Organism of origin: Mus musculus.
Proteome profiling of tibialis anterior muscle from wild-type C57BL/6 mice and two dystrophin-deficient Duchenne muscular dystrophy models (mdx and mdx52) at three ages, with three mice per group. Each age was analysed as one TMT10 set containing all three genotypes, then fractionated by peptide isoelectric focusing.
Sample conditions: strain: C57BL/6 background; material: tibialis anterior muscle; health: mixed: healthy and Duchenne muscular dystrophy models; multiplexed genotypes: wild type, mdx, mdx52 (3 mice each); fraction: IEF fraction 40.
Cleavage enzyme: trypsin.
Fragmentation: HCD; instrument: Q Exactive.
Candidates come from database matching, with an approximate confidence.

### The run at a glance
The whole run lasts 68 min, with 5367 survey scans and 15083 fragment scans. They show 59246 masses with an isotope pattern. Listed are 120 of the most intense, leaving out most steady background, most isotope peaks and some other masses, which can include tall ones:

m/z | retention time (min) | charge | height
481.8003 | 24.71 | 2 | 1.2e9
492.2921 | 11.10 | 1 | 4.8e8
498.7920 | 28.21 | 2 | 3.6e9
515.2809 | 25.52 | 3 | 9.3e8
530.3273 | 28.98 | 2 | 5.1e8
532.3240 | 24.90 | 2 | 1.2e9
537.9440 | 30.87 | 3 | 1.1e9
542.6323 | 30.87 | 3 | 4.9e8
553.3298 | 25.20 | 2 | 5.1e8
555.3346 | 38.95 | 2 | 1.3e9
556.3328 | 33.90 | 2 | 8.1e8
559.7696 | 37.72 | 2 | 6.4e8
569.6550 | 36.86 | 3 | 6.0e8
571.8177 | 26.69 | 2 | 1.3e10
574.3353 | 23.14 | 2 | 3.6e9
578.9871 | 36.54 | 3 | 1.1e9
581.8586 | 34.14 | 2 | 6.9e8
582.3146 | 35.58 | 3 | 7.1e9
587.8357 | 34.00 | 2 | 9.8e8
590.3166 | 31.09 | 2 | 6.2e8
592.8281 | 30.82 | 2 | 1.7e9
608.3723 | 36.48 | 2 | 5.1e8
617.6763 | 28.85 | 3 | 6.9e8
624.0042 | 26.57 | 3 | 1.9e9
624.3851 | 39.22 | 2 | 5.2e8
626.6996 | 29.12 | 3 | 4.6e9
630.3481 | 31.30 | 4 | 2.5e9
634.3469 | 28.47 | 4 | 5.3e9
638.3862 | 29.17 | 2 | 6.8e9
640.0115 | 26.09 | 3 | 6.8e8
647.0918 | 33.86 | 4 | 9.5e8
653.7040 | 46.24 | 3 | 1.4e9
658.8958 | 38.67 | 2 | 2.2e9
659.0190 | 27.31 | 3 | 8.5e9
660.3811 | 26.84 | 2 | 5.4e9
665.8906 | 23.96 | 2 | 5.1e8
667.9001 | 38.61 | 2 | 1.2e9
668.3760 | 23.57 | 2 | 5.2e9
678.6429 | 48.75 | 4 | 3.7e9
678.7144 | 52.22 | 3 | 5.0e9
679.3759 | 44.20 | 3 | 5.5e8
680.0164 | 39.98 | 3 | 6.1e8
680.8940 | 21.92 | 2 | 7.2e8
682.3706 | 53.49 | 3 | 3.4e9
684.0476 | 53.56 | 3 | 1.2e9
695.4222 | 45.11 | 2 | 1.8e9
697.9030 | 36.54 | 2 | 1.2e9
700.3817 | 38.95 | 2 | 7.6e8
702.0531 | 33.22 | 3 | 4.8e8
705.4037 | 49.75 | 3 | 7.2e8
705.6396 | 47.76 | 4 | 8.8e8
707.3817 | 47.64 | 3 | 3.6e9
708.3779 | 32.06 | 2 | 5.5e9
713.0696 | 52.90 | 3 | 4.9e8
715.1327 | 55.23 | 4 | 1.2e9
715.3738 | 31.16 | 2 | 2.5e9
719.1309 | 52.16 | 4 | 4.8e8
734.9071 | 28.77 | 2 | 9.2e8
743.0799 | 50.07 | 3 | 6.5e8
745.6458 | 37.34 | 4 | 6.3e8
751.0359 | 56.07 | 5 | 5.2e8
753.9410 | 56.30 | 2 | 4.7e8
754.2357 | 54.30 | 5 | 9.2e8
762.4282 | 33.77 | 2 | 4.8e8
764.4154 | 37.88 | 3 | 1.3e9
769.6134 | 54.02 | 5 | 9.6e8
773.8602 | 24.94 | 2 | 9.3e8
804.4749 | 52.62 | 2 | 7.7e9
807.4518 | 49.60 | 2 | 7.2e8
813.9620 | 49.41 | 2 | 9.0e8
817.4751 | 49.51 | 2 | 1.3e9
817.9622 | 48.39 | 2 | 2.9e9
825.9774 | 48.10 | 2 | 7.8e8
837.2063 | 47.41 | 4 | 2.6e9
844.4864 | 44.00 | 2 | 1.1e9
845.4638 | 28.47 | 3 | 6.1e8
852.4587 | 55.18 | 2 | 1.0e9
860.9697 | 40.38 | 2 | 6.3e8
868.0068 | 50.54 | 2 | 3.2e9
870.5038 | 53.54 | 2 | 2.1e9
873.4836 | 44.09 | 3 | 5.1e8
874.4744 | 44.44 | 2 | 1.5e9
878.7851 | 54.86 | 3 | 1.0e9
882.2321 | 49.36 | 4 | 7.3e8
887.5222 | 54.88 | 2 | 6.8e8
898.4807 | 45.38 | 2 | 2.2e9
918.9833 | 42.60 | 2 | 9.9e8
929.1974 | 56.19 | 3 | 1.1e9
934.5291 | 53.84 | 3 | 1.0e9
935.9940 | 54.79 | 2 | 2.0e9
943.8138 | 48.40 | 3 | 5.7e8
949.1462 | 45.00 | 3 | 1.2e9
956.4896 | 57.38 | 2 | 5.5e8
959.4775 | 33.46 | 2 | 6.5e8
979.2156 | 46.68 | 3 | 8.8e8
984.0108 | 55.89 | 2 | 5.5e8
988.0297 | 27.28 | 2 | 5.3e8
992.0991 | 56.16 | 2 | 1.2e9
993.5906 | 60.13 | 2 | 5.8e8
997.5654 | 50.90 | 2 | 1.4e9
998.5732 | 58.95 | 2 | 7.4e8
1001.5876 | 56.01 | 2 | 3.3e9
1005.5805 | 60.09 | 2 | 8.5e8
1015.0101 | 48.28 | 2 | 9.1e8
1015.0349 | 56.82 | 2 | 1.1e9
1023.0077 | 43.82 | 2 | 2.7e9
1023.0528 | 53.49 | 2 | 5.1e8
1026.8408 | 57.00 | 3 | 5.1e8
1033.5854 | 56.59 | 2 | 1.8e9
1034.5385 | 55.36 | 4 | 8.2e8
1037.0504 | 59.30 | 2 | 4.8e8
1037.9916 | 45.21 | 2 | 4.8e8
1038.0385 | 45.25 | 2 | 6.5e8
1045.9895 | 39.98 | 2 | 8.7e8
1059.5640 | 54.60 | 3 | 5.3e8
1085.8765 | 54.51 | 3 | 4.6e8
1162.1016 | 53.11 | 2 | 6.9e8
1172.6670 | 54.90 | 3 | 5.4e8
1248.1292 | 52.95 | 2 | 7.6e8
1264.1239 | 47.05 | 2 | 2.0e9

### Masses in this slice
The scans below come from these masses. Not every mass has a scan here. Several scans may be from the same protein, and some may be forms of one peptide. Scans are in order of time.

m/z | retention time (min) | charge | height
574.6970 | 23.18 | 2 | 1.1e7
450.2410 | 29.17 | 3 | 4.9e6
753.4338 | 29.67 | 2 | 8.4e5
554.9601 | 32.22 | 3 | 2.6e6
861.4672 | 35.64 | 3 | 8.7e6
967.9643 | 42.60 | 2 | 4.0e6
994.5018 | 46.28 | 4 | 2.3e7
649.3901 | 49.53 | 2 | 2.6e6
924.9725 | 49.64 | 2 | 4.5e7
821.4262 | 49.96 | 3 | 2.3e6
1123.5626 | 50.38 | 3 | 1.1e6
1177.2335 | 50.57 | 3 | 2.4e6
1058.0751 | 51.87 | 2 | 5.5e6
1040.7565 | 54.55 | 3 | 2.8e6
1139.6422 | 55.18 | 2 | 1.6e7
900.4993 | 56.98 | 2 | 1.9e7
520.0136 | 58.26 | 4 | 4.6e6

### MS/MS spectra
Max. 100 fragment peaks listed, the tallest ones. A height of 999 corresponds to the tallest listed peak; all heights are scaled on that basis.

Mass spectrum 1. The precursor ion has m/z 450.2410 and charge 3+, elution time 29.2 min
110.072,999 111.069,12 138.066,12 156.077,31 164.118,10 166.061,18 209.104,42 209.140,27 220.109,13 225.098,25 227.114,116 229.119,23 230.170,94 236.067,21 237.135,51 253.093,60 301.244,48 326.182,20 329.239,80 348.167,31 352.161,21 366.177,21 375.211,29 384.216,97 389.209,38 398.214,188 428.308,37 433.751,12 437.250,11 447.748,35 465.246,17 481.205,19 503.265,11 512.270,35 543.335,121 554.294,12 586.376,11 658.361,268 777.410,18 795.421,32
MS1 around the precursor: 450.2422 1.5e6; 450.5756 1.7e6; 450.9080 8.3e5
ID: (tmt)-VVDDHVEVHA
Assignment confidence: 0.99
Peak annotations: 110.072 [imm(H)], 658.361 [b4], 398.214 [b5²⁺], 543.335 [b3], 227.114 [y2], 230.170 [intact tag], 329.239 [b1], 253.093 [internal DH], 237.135 [internal HV], 301.244 [a1], 209.104 [y2-H2O], 389.209 [b5-H2O²⁺], 428.308 [b2], 447.748 [b6²⁺], 512.270 [b7²⁺], 795.421 [b5], 348.167 [internal HVE-H2O], 209.140 [internal HV-CO], 225.098 [internal DH-CO], 229.119 [internal VE], 352.161 [internal DHV], 366.177 [internal HVE], 326.182 [y3], 481.205 [internal DHVE], 777.410 [b5-H2O], 465.246 [internal HVEV], 554.294 [y5], 503.265 [b7-H2O²⁺]

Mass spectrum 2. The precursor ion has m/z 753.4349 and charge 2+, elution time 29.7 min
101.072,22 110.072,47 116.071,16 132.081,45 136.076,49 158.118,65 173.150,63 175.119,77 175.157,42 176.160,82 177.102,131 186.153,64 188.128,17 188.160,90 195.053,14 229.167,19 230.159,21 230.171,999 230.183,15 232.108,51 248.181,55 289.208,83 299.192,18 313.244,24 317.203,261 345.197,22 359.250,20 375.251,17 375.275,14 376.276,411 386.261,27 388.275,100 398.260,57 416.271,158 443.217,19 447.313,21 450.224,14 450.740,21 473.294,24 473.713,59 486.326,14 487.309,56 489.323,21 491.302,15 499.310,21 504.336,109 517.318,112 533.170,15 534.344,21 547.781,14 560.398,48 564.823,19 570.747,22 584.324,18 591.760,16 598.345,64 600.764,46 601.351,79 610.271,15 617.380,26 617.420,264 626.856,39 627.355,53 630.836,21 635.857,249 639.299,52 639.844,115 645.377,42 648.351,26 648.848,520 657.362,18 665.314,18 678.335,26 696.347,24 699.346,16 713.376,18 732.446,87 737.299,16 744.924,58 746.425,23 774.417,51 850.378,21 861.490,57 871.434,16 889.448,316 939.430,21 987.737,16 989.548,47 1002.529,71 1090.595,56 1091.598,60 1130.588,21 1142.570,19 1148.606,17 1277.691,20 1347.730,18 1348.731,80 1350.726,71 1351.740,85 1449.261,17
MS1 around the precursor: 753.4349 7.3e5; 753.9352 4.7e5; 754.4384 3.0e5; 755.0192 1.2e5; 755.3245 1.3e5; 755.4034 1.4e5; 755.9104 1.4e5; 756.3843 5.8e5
ID: (tmt)-SVTQEDIQK(tmt)
Assignment confidence: 0.99
Peak annotations: 230.171 [intact tag], 376.276 [y1], 889.448 [b6], 617.420 [y3], 317.203 [b1], 416.271 [b2], 517.318 [b3], 504.336 [y2], 388.275 [a2], 732.446 [y4], 289.208 [a1], 1002.529 [b7], 1091.598 [y7+i], 744.924 [precursor-NH3²⁺], 398.260 [b2-H2O], 861.490 [y5], 487.309 [y2-NH3], 1090.595 [y7], 774.417 [b5], 989.548 [y6], 645.377 [b4], 617.380 [a4], 746.425 [a5], 101.072 [imm(Q)], 489.323 [a3], 499.310 [b3-H2O], 1130.588 [b8], 359.250 [y1-NH3], 871.434 [b6-H2O], 486.326 [y2-H2O]

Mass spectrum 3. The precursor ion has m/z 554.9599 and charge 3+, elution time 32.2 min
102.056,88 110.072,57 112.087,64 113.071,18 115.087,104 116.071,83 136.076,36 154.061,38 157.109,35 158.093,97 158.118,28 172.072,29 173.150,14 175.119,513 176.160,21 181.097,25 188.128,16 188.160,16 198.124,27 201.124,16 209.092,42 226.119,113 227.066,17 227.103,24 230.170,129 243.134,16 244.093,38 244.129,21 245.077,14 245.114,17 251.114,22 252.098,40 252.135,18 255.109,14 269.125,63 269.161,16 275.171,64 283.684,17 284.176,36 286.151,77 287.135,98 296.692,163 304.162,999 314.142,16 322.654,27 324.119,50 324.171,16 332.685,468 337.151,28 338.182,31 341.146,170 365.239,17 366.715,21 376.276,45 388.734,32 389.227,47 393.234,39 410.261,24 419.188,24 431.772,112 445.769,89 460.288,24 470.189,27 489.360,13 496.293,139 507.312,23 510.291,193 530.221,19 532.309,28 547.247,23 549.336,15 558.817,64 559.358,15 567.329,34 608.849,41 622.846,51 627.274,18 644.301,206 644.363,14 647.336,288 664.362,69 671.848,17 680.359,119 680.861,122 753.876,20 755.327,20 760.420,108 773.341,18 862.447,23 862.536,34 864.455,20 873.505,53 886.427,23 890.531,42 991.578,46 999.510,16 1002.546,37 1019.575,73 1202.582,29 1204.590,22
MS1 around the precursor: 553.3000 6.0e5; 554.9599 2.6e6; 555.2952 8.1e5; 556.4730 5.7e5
ID: (tmt)-YRDILEPQDER
Assignment confidence: 0.99
Peak annotations: 304.162 [y2], 175.119 [y1], 332.685 [b3²⁺], 647.336 [b3-NH3], 644.301 [y5], 510.291 [b6²⁺], 341.146 [internal PQD], 230.170 [intact tag], 680.861 [b9²⁺+i], 680.359 [b9²⁺], 226.119 [internal PQ], 760.420 [b4-NH3], 287.135 [y2-NH3], 158.093 [y1-NH3], 445.769 [b5²⁺], 102.056 [imm(E)], 286.151 [y2-H2O], 1019.575 [b6], 664.362 [b3], 275.171 [b2²⁺], 558.817 [b7²⁺], 112.087 [imm(R-NH3)], 873.505 [b5-NH3], 622.846 [b8²⁺], 389.227 [b4²⁺], 991.578 [a6], 890.531 [b5], 209.092 [internal EP-H2O], 393.234 [b1], 244.093 [internal QD], 1002.546 [b6-NH3], 136.076 [imm(Y)], 157.109 [y1-H2O], 862.536 [a5], 532.309 [b2-NH3], 470.189 [internal EPQD], 322.654 [y5²⁺], 198.124 [internal PQ-CO], 419.188 [y3], 227.103 [internal EP], 547.247 [y4], 886.427 [y7], 755.327 [y6-H2O], 530.221 [y4-NH3], 773.341 [y6], 627.274 [y5-NH3], 671.848 [b9-NH3²⁺], 227.066 [internal DE-H2O], 365.239 [a1], 324.171 [b3-NH3²⁺], 314.142 [y5-NH3²⁺], 999.510 [y8], 243.134 [internal LE], 549.336 [b2], 245.077 [internal DE]

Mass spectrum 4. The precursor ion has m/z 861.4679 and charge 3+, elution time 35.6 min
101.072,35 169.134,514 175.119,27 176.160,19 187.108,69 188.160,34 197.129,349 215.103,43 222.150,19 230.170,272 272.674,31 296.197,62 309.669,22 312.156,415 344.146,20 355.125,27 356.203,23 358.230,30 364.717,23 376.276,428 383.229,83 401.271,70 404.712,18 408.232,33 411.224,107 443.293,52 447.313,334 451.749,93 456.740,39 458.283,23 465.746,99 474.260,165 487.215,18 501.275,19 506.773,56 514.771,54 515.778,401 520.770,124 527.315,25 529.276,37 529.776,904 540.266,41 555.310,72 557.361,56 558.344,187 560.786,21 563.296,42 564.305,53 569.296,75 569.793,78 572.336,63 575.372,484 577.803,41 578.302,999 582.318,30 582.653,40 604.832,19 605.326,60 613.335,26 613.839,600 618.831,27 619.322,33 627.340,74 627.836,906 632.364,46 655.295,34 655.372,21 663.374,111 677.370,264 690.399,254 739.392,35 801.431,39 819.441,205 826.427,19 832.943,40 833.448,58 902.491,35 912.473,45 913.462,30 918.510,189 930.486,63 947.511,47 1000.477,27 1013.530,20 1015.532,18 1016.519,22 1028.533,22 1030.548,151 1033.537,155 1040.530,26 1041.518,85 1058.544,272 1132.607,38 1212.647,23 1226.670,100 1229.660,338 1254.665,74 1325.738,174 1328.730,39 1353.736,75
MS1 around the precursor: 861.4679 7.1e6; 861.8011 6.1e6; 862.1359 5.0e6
ID: (tmt)-GREPSSSQPVVPVDVEDQAK(tmt)
Assignment confidence: 0.99
Peak annotations: 578.302 [b9²⁺], 627.836 [b10²⁺], 529.776 [b8²⁺], 169.134 [internal PV-CO], 575.372 [y3], 376.276 [y1], 312.156 [internal PVD], 197.129 [internal PV], 1229.660 [y9], 447.313 [y2], 1058.544 [b8], 230.170 [intact tag], 677.370 [b11²⁺], 690.399 [y4], 819.441 [y5], 918.510 [y6], 558.344 [y3-NH3], 1325.738 [a11], 1033.537 [y7], 1030.548 [a8], 520.770 [b8-H2O²⁺], 411.224 [internal VPVD], 1226.670 [a10], 465.746 [b7²⁺], 1041.518 [b8-NH3], 569.793 [b9-NH3²⁺], 569.296 [b9-H2O²⁺], 1353.736 [b11], 1254.665 [b10], 555.310 [b3-NH3], 187.108 [internal VD-CO], 930.486 [b7], 572.336 [b3], 296.197 [internal PVV], 833.448 [b14²⁺+i], 557.361 [y3-H2O], 443.293 [b2], 912.473 [b7-H2O], 215.103 [internal VD], 540.266 [internal PVDVE], 832.943 [b14²⁺], 801.431 [y5-H2O], 1328.730 [y10], 456.740 [b7-H2O²⁺], 1132.607 [y8], 902.491 [a7], 739.392 [b5-NH3], 101.072 [imm(Q)], 655.295 [internal PVDVED], 619.322 [b10-NH3²⁺], 913.462 [b7-NH3], 618.831 [b10-H2O²⁺], 1040.530 [b8-H2O], 1016.519 [y7-NH3], 344.146 [internal DVE], 826.427 [b6-NH3], 222.150 [b2²⁺], 1015.532 [y7-H2O], 487.215 [internal PSSSQ]

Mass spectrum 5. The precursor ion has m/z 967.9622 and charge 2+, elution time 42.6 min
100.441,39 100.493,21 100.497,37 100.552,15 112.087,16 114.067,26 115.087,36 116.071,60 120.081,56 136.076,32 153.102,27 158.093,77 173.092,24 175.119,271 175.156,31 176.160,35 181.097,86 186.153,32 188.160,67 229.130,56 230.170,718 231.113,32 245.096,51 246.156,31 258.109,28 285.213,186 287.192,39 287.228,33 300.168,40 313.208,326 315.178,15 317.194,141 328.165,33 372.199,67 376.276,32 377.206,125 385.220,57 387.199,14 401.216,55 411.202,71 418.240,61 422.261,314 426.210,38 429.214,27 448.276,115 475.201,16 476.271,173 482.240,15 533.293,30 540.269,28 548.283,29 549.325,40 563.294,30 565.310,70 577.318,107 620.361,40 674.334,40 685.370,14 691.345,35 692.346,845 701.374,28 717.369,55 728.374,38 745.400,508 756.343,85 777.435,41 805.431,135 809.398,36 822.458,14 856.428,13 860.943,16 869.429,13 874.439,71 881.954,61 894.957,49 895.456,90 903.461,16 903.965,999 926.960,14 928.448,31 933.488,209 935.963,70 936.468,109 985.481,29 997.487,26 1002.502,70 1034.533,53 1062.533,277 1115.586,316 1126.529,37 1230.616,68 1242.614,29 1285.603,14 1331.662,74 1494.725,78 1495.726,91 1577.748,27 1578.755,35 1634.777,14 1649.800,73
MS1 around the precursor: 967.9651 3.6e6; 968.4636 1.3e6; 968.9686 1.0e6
ID: (tmt)-M(ox)YTDIQEPM(ox)FTAAR
Assignment confidence: 0.90
Peak annotations: 692.346 [b4-CH4SO], 230.170 [intact tag], 745.400 [y7-CH4SO], 1115.586 [y10-CH4SO], 1062.533 [b7-CH4SO], 175.119 [y1], 933.488 [b6-CH4SO], 476.271 [b2-CH4SO], 317.194 [y3], 805.431 [b5-CH4SO], 377.206 [b1], 936.468 [precursor-CH4SO²⁺+i], 577.318 [b3-CH4SO], 1495.726 [y13-CH4SO+i], 756.343 [b4], 1494.725 [y13-CH4SO], 158.093 [y1-NH3], 1331.662 [y12-CH4SO], 874.439 [y8-CH4SO], 565.310 [y5], 935.963 [precursor-CH4SO²⁺], 1002.502 [y9-CH4SO], 1230.616 [y11-CH4SO], 418.240 [y4], 120.081 [imm(F)], 229.130 [y2-NH3], 401.216 [y4-NH3], 300.168 [y3-NH3], 1126.529 [b7], 809.398 [y7], 136.076 [imm(Y)], 246.156 [y2], 548.283 [y5-NH3], 540.269 [b2], 997.487 [b6], 112.087 [imm(R-NH3)], 869.429 [b5]

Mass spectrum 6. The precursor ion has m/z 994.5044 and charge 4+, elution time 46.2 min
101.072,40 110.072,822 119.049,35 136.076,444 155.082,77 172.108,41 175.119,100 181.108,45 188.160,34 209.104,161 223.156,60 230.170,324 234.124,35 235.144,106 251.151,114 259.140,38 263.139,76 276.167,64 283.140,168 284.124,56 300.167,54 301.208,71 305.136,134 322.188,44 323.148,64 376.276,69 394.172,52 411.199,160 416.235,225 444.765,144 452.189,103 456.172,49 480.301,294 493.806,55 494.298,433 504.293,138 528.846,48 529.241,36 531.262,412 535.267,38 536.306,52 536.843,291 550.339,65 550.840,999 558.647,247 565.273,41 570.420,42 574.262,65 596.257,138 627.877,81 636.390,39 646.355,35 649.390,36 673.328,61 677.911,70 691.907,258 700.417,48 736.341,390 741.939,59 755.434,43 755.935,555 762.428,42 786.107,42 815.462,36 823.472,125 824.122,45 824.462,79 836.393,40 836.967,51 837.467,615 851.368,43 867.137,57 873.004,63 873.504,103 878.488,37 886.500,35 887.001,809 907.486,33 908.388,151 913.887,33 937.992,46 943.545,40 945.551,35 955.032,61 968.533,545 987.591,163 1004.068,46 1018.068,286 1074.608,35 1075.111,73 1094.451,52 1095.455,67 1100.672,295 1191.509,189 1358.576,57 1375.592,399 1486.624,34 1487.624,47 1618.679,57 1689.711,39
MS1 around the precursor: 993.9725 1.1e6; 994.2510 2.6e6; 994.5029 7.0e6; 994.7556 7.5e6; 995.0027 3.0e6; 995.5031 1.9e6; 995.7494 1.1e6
ID: (tmt)-ADDK(tmt)VLPGQQYVYVLHANEPSPGEGDSNC(cam)VTR as its M+1 isotope
Assignment confidence: 0.99
Peak annotations: 550.840 [b6²⁺], 110.072 [imm(H)], 887.001 [b12²⁺], 837.467 [b11²⁺], 755.935 [b10²⁺], 968.533 [b13²⁺], 136.076 [imm(Y)], 494.298 [b5²⁺], 531.262 [b3], 1375.592 [y13], 736.341 [y6], 230.170 [intact tag], 1100.672 [b6], 1018.068 [b14²⁺], 691.907 [b9²⁺], 416.235 [b2], 1191.509 [y11], 283.140 [internal PGQ], 987.591 [b5], 209.104 [internal HA], 411.199 [internal PGQQ], 908.388 [y8], 444.765 [b4²⁺], 596.257 [y11²⁺], 251.151 [internal LH], 235.144 [internal YV-CO], 452.189 [internal HANE], 175.119 [y1], 627.877 [b8²⁺], 824.462 [b18³⁺+i], 155.082 [internal PG], 263.139 [internal YV], 1075.111 [b15²⁺+i], 301.208 [b1], 1095.455 [y10+i], 574.262 [internal PGQQY], 323.148 [internal HAN], 276.167 [y2], 673.328 [internal PGQQYV], 223.156 [internal LH-CO], 1618.679 [y15], 1358.576 [y13-NH3], 867.137 [b19³⁺], 284.124 [internal PGE], 1094.451 [y10], 456.172 [internal PGEGD], 1487.624 [y14-H2O+i], 824.122 [b18³⁺], 181.108 [internal HA-CO], 322.188 [internal LHA], 851.368 [y7], 762.428 [b16³⁺], 786.107 [b17³⁺], 570.420 [internal K(tmt)VL], 101.072 [imm(Q)], 1689.711 [y16], 535.267 [y4], 259.140 [y2-NH3], 878.488 [b12-NH3²⁺], 1074.608 [b15²⁺], 1486.624 [y14-H2O], 913.887 [y17²⁺]

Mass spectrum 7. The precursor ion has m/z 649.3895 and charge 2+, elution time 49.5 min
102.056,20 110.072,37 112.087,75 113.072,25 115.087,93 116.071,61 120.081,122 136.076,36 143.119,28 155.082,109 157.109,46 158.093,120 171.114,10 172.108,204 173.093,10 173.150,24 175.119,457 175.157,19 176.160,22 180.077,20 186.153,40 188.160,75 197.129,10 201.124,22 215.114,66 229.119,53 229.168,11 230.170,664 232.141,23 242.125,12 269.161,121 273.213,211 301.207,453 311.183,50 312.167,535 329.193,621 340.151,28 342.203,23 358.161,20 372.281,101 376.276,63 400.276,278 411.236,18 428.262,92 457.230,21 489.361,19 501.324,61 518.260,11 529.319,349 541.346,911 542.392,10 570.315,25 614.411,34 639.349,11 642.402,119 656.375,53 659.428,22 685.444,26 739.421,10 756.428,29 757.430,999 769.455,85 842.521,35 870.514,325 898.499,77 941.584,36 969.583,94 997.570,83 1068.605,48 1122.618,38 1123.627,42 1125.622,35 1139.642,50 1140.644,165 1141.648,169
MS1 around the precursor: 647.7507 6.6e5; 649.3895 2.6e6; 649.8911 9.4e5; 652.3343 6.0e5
ID: (tmt)-AVELDLVPGR
Assignment confidence: 0.99
Peak annotations: 757.430 [b5], 541.346 [y5], 230.170 [intact tag], 329.193 [y3], 312.167 [y3-NH3], 175.119 [y1], 301.207 [b1], 529.319 [b3], 870.514 [b6], 400.276 [b2], 273.213 [a1], 158.093 [y1-NH3], 642.402 [b4], 155.082 [internal PG], 372.281 [a2], 969.583 [b7], 428.262 [y4], 769.455 [y7], 997.570 [y9], 898.499 [y8], 112.087 [imm(R-NH3)], 215.114 [y2-NH3], 501.324 [a3], 656.375 [y6], 229.119 [internal VE], 311.183 [y3-H2O], 157.109 [y1-H2O], 941.584 [a7], 842.521 [a6], 614.411 [a4], 340.151 [internal ELD-H2O], 342.203 [internal VEL], 232.141 [y2], 201.124 [internal VE-CO], 457.230 [internal VELD], 358.161 [internal ELD], 102.056 [imm(E)], 411.236 [y4-NH3], 639.349 [y6-NH3], 739.421 [b5-H2O], 197.129 [internal VP]

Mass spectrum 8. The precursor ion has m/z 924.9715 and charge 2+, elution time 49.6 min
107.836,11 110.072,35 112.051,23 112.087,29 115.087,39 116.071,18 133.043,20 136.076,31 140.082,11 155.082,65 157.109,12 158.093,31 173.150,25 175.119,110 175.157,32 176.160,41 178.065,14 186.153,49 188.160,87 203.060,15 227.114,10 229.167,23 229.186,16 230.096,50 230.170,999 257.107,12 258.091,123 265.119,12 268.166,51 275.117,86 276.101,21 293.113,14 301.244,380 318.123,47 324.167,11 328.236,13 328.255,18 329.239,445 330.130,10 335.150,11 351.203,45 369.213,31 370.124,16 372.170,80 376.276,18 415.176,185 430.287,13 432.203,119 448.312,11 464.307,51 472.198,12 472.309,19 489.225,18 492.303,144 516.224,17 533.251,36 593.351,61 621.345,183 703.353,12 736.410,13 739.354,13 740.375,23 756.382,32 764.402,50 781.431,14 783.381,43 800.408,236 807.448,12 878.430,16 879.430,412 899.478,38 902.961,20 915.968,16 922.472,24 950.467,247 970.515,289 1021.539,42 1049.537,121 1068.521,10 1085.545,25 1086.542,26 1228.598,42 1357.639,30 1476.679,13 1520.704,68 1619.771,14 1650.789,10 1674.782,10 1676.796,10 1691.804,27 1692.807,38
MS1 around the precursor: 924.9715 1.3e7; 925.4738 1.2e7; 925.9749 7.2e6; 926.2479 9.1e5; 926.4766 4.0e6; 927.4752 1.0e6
ID: (tmt)-VYEE(me)DAVPGLTPC(cam)R
Assignment confidence: 0.90
Peak annotations: 230.170 [intact tag], 329.239 [b1], 879.430 [b5], 301.244 [a1], 970.515 [y9], 950.467 [b6], 800.408 [y7], 415.176 [y3-NH3], 621.345 [b3], 492.303 [b2], 258.091 [internal PC(cam)], 1049.537 [b7], 432.203 [y3], 175.119 [y1], 1520.704 [y13], 155.082 [internal PG], 593.351 [a3], 464.307 [a2], 268.166 [internal AVP], 764.402 [b4], 230.096 [internal PC(cam)-CO], 318.123 [y2-NH3], 783.381 [y7-NH3], 1021.539 [a7], 1228.598 [y11], 899.478 [y8], 533.251 [y4], 369.213 [internal PGLT], 158.093 [y1-NH3], 136.076 [imm(Y)], 1357.639 [y12], 112.087 [imm(R-NH3)], 1086.542 [y10+i], 1085.545 [y10], 922.472 [a6], 133.043 [imm(C(cam))], 516.224 [y4-NH3], 915.968 [precursor-H2O²⁺], 293.113 [internal YE], 736.410 [a4], 703.353 [y6], 265.119 [internal YE-CO], 157.109 [y1-H2O], 335.150 [y2], 1068.521 [y10-NH3], 330.130 [internal E(me)DA]

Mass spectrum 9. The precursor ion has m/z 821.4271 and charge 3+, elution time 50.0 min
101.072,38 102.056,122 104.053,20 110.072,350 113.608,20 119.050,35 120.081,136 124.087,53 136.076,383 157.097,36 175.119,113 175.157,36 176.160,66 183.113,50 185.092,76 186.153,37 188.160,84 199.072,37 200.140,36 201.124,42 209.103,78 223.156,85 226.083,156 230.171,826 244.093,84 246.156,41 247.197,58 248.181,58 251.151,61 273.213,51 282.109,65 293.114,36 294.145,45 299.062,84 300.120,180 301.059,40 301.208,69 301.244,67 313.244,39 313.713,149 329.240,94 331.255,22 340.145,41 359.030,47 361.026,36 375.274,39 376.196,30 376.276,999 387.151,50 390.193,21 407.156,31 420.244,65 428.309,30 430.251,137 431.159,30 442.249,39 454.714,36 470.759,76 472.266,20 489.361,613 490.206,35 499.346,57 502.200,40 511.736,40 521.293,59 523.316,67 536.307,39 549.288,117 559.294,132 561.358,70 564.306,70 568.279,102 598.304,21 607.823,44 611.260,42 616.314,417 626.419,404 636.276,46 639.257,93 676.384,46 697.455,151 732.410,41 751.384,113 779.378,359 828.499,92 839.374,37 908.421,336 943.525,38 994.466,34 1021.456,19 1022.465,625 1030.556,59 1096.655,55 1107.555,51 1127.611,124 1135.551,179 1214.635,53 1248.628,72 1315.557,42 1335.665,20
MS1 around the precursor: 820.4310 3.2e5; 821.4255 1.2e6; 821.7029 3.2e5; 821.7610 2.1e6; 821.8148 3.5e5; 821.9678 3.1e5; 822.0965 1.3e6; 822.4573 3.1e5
ID: (tmt)-AEEGYENLLSPSDMAHIK(tmt)
Assignment confidence: 0.99
Peak annotations: 376.276 [y1], 230.171 [intact tag], 1022.465 [b7], 489.361 [y2], 616.314 [b4], 626.419 [y3], 136.076 [imm(Y)], 779.378 [b5], 110.072 [imm(H)], 908.421 [b6], 300.120 [internal PSD], 1135.551 [b8], 226.083 [internal EN-H2O], 697.455 [y4], 313.713 [y3²⁺], 430.251 [b2], 559.294 [b3], 1127.611 [y8], 102.056 [imm(E)], 751.384 [a5], 639.257 [internal PSDMAH], 828.499 [y5], 223.156 [internal HI-CO], 244.093 [internal EN], 209.103 [internal AH], 185.092 [internal SP], 1248.628 [b9], 564.306 [y8²⁺], 301.208 [b1], 282.109 [internal PSD-H2O], 251.151 [internal HI], 1030.556 [y7], 1214.635 [y9], 1107.555 [a8], 273.213 [a1], 387.151 [internal SPSD], 183.113 [internal LS-H2O], 607.823 [y9²⁺], 201.124 [internal LS], 340.145 [internal MAH], 502.200 [internal PSDMA], 943.525 [y6], 293.114 [internal YE], 157.097 [internal SP-CO], 994.466 [a7], 407.156 [internal YEN], 431.159 [internal PSDM], 598.304 [b4-H2O], 472.266 [y6²⁺], 1335.665 [b10], 104.053 [imm(M)]

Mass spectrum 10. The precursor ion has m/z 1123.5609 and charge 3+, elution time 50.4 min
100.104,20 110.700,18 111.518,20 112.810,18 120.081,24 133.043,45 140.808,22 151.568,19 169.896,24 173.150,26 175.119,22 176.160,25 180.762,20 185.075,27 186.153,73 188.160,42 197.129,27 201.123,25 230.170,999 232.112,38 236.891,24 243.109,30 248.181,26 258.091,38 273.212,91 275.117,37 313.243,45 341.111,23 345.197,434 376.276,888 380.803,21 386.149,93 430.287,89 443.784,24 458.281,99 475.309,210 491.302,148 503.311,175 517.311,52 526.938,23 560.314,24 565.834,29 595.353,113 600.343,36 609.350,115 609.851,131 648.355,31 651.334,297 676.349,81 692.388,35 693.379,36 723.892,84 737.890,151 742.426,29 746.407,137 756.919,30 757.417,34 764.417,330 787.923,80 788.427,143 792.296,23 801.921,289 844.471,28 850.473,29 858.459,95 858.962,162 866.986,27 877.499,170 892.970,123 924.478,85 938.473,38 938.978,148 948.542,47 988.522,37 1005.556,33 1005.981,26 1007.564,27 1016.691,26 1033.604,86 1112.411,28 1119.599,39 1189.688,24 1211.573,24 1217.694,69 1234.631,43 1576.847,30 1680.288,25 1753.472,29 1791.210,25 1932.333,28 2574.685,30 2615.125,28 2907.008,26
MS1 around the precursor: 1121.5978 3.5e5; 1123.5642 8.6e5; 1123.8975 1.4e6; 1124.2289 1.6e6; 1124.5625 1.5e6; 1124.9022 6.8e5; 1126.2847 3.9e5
ID: no confident match

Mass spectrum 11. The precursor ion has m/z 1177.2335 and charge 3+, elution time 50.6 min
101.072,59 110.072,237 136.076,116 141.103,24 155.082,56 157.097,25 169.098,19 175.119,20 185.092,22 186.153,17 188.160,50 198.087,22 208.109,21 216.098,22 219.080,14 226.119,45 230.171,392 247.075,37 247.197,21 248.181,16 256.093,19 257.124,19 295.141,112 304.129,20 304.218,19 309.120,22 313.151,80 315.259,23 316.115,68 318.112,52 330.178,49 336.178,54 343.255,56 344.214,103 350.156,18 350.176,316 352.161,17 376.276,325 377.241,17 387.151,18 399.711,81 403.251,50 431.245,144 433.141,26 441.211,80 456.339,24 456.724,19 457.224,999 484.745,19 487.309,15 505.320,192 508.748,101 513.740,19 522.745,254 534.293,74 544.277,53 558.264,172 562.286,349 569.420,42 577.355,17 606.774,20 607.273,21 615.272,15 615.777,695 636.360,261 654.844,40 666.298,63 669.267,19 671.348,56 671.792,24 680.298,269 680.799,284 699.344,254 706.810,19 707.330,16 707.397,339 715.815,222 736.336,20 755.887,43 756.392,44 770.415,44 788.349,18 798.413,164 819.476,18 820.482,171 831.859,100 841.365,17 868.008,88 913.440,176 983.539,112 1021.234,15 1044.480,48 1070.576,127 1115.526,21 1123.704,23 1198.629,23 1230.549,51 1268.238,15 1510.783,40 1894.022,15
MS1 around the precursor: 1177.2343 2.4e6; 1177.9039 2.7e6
ID: (tmt)-NSMHVDMADEAYSIGPAPSQQSYLAMEK(tmt) as its M+1 isotope
Assignment confidence: 0.99
Peak annotations: 457.224 [b6²⁺], 615.777 [b9²⁺], 230.171 [intact tag], 562.286 [b3], 707.397 [y4], 376.276 [y1], 350.176 [b4²⁺], 680.799 [b10²⁺+i], 680.298 [b10²⁺], 636.360 [y3], 522.745 [b7²⁺], 699.344 [b4], 110.072 [imm(H)], 715.815 [b11²⁺], 505.320 [y2], 913.440 [b6], 558.264 [b8²⁺], 820.482 [y5], 798.413 [b5], 431.245 [b2], 1070.576 [y7], 136.076 [imm(Y)], 295.141 [internal PSQ-H2O], 983.539 [y6], 344.214 [b1], 831.859 [b13-H2O²⁺], 399.711 [b5²⁺], 313.151 [internal PSQ], 441.211 [internal PSQQ], 534.293 [a3], 316.115 [internal ADE], 101.072 [imm(Q)], 671.348 [a4], 155.082 [internal GP], 544.277 [b3-H2O], 318.112 [internal DMA], 1230.549 [b9], 403.251 [a2], 1044.480 [b7], 226.119 [internal GPA], 756.392 [y11²⁺+i], 770.415 [a5], 755.887 [y11²⁺], 654.844 [y9-H2O²⁺], 1510.783 [y11], 247.075 [internal DM], 433.141 [internal DMAD], 157.097 [internal PS-CO], 141.103 [internal PA-CO], 1198.629 [y8], 185.092 [internal PS], 216.098 [internal SQ], 198.087 [internal SQ-H2O], 607.273 [b9-H2O²⁺+i], 1115.526 [b8], 606.774 [b9-H2O²⁺], 513.740 [b7-H2O²⁺], 169.098 [internal PA], 257.124 [internal QQ], 706.810 [b11-H2O²⁺], 788.349 [b12-H2O²⁺], 387.151 [internal ADEA], 352.161 [internal HVD], 487.309 [y2-H2O], 219.080 [internal SM]

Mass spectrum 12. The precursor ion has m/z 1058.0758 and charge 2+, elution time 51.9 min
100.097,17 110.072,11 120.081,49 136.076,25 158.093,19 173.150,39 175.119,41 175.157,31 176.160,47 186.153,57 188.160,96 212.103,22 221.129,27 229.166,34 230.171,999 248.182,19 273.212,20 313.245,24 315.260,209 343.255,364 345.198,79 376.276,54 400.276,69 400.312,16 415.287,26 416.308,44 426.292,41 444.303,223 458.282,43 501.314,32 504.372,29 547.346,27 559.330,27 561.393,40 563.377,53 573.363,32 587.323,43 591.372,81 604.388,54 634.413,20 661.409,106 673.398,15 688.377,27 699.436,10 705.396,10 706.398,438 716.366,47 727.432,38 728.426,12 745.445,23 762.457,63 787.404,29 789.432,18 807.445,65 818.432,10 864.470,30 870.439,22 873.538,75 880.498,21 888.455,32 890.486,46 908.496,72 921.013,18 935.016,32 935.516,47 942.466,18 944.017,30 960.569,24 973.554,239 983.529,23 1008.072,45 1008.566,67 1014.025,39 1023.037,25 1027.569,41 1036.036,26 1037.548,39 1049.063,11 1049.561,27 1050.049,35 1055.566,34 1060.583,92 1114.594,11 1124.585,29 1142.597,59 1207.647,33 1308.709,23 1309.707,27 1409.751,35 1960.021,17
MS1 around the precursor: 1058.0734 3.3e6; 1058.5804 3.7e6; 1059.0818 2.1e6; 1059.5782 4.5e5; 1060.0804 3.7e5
ID: (tmt)-LTFDTTFSPNTGK(succ)K(tmt)
Assignment confidence: 0.90
Peak annotations: 230.171 [intact tag], 706.398 [b4], 343.255 [b1], 973.554 [y6], 444.303 [b2], 315.260 [a1], 661.409 [y3], 1060.583 [y7], 591.372 [b3], 908.496 [b6], 807.445 [b5], 762.457 [y4], 1142.597 [b8], 604.388 [y2], 376.276 [y1], 563.377 [a3], 120.081 [imm(F)], 890.486 [b6-H2O], 416.308 [a2], 426.292 [b2-H2O], 1027.569 [a7], 1037.548 [b7-H2O], 1409.751 [y10], 1055.566 [b7], 1207.647 [y8], 573.363 [b3-H2O], 1124.585 [b8-H2O], 1309.707 [y9+i], 1049.561 [precursor-NH3²⁺], 1308.709 [y9], 870.439 [b13²⁺], 212.103 [internal PN], 880.498 [a6], 789.432 [b5-H2O], 1049.063 [precursor-H2O²⁺], 1114.594 [a8]

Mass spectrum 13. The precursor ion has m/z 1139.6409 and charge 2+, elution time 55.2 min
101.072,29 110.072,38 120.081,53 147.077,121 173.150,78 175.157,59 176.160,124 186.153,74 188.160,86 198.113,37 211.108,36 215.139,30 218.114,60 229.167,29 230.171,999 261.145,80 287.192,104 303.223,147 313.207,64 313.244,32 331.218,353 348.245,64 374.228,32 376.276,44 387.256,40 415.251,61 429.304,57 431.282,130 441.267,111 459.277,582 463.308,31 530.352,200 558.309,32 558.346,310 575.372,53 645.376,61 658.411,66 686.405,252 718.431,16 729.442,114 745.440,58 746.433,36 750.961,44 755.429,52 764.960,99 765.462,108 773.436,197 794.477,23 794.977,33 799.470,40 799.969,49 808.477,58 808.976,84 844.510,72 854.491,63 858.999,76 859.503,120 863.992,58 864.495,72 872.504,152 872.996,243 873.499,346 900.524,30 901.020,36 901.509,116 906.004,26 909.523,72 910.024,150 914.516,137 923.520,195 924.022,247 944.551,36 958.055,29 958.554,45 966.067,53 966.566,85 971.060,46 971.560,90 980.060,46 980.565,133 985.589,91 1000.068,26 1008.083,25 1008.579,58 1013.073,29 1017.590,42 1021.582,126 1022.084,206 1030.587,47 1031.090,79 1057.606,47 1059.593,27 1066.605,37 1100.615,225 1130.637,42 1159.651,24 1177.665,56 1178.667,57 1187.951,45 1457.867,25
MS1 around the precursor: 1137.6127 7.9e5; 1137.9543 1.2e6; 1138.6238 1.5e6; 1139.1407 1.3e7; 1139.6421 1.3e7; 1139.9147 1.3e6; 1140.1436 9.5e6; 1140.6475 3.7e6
ID: (tmt)-TQVQSVIDK(tmt)ASETLTAQ as its M+1 isotope
Assignment confidence: 0.99
Peak annotations: 230.171 [intact tag], 459.277 [b2], 331.218 [b1], 873.499 [b12²⁺+i], 558.346 [b3], 686.405 [b4], 924.022 [b13²⁺+i], 872.996 [b12²⁺], 1100.615 [b8], 1022.084 [b15-H2O²⁺+i], 530.352 [a3], 773.436 [b5], 923.520 [b13²⁺], 872.504 [b6], 303.223 [a1], 914.516 [b13-H2O²⁺], 980.565 [b14²⁺+i], 431.282 [a2], 1021.582 [b15-H2O²⁺], 147.077 [y1], 729.442 [b9²⁺], 441.267 [b2-H2O], 765.462 [b10²⁺+i], 764.960 [b10²⁺], 985.589 [b7], 971.560 [b14-H2O²⁺+i], 808.976 [b11²⁺+i], 1031.090 [b15²⁺+i], 844.510 [a6], 864.495 [b12-H2O²⁺+i], 658.411 [a4], 854.491 [b6-H2O], 645.376 [internal K(tmt)ASE], 218.114 [y2], 863.992 [b12-H2O²⁺], 808.477 [b11²⁺], 745.440 [a5], 429.304 [internal K(tmt)A], 1178.667 [y9+i], 1177.665 [y9], 755.429 [b5-H2O], 799.969 [b11-NH3²⁺], 1030.587 [b15²⁺], 971.060 [b14-H2O²⁺], 980.060 [b14²⁺], 1130.637 [precursor-NH3²⁺], 799.470 [b11-H2O²⁺], 215.139 [internal TL], 101.072 [imm(Q)], 1457.867 [b9], 1159.651 [y9-H2O]

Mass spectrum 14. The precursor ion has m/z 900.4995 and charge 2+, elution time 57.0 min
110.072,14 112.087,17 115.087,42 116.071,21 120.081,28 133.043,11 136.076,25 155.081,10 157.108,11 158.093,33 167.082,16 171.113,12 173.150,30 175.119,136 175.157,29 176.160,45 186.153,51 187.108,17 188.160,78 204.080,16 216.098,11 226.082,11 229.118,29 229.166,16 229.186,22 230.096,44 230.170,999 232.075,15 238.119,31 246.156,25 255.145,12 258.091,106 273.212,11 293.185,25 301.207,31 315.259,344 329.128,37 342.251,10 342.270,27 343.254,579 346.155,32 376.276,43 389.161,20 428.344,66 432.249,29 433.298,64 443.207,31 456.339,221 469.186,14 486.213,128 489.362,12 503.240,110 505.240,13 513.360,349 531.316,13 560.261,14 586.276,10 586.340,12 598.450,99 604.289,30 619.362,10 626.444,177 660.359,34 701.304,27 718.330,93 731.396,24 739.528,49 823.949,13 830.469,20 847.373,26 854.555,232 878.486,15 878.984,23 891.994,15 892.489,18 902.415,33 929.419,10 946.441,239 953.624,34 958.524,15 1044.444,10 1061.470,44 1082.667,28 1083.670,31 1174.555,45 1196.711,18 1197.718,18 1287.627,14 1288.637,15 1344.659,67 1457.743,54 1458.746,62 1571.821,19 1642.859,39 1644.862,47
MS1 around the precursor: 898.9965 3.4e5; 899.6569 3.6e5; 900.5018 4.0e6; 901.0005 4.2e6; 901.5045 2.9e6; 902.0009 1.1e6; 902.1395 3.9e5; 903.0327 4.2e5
ID: (tmt)-LLGILDVENTPC(cam)AR
Assignment confidence: 0.99
Peak annotations: 230.170 [intact tag], 343.254 [b1], 513.360 [b3], 315.259 [a1], 946.441 [y8], 854.555 [b6], 456.339 [b2], 626.444 [b4], 175.119 [y1], 486.213 [y4-NH3], 503.240 [y4], 258.091 [internal PC(cam)], 598.450 [a4], 718.330 [y6], 1344.659 [y12], 428.344 [a2], 1458.746 [y13+i], 1457.743 [y13], 739.528 [b5], 1174.555 [y10], 230.096 [internal PC(cam)-CO], 1061.470 [y9], 329.128 [internal PC(cam)A], 953.624 [b7], 158.093 [y1-NH3], 1083.670 [b8+i], 604.289 [y5], 229.118 [internal LD], 1082.667 [b8], 701.304 [y6-NH3], 847.373 [y7], 246.156 [y2], 389.161 [y3-NH3], 892.489 [precursor-NH3²⁺+i], 1197.718 [b9+i], 1196.711 [b9], 112.087 [imm(R-NH3)], 204.080 [internal C(cam)A-CO], 891.994 [precursor-NH3²⁺], 232.075 [internal C(cam)A], 1288.637 [y11+i], 1287.627 [y11], 171.113 [internal LG], 133.043 [imm(C(cam))], 216.098 [internal NT], 157.108 [y1-H2O], 1044.444 [y9-NH3], 586.276 [y5-H2O], 929.419 [y8-NH3]

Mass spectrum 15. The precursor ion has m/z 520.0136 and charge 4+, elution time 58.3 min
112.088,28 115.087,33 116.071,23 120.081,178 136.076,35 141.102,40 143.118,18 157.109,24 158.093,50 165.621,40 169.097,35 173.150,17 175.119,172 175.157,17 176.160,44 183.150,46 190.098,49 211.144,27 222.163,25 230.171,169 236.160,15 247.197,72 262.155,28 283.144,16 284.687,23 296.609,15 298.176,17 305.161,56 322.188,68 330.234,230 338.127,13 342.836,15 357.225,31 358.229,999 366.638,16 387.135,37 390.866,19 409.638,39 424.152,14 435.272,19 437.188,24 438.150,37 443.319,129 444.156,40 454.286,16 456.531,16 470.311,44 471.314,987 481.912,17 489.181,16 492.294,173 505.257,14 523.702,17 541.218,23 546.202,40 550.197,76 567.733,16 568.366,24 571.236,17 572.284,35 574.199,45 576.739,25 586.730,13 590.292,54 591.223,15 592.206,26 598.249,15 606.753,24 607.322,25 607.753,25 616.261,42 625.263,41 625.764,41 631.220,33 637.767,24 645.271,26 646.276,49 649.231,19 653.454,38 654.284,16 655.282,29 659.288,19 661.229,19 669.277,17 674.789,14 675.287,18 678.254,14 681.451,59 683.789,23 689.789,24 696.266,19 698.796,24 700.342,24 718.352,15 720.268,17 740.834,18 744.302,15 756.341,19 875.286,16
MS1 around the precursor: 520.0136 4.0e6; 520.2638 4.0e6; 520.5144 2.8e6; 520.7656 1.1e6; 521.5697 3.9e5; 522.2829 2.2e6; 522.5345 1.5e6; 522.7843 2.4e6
ID: (tmt)-QLPLSPAYFGEDGIFR plus a calcium ion in place of two protons (+37.947 Da), site not determined
Assignment confidence: 0.90
Peak annotations: 358.229 [b1], 471.314 [b2], 330.234 [a1], 120.081 [imm(F)], 492.294 [y4], 175.119 [y1], 230.171 [intact tag], 443.319 [a2], 322.188 [y2], 681.451 [b4], 305.161 [y2-NH3], 158.093 [y1-NH3], 646.276 [y11-H2O²⁺], 183.150 [internal LP-CO], 141.102 [internal PA-CO], 653.454 [a4], 169.097 [internal PA], 136.076 [imm(Y)], 655.282 [y11²⁺], 112.088 [imm(R-NH3)], 211.144 [internal LP], 645.271 [y5], 568.366 [b3], 606.753 [y10²⁺], 689.789 [y12-H2O²⁺], 698.796 [y12²⁺], 157.109 [y1-H2O], 435.272 [y3], 571.236 [y9²⁺], 298.176 [internal PLS], 454.286 [b2-NH3]

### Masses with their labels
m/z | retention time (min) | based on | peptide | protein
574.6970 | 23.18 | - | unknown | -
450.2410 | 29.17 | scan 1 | (tmt)-VVDDHVEVHA | Hspb6
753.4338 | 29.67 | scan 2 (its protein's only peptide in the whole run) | (tmt)-SVTQEDIQK(tmt) | Xirp2 (rests on one peptide)
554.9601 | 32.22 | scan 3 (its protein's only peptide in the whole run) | (tmt)-YRDILEPQDER | Lrba (rests on one peptide)
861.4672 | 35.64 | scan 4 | (tmt)-GREPSSSQPVVPVDVEDQAK(tmt) | Pbxip1
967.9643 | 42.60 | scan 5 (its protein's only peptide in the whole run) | (tmt)-M(ox)YTDIQEPM(ox)FTAAR | Ubqln4 (rests on one peptide)
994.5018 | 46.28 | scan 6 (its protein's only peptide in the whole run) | (tmt)-ADDK(tmt)VLPGQQYVYVLHANEPSPGEGDSNC(cam)VTR as its M+1 isotope | Cp (rests on one peptide)
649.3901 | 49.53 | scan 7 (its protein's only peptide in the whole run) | (tmt)-AVELDLVPGR | Gtf2b (rests on one peptide)
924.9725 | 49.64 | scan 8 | (tmt)-VYEE(me)DAVPGLTPC(cam)R | Uqcrc1
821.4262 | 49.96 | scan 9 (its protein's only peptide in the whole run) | (tmt)-AEEGYENLLSPSDMAHIK(tmt) | Lrpap1 (rests on one peptide)
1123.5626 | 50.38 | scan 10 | unknown | -
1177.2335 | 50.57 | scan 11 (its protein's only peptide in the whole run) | (tmt)-NSMHVDMADEAYSIGPAPSQQSYLAMEK(tmt) as its M+1 isotope | Mccc1 (rests on one peptide)
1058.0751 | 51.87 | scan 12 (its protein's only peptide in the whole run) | (tmt)-LTFDTTFSPNTGK(succ)K(tmt) | Vdac2 (rests on one peptide)
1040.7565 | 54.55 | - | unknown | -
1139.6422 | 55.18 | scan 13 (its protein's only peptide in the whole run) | (tmt)-TQVQSVIDK(tmt)ASETLTAQ as its M+1 isotope | Apoa1 (rests on one peptide)
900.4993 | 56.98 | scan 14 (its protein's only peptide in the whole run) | (tmt)-LLGILDVENTPC(cam)AR | Cox20 (rests on one peptide)
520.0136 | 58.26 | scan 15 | (tmt)-QLPLSPAYFGEDGIFR with a calcium ion in place of two protons (+37.947 Da); the site is not settled | Pbxip1

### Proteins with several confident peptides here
- Scans 4 and 15: 2 peptides of Pre-B-cell leukemia transcription factor-interacting protein 1 (Pbxip1, Q3TVI8). These scans cover residues 160-179 and 631-646 of its 727 residues.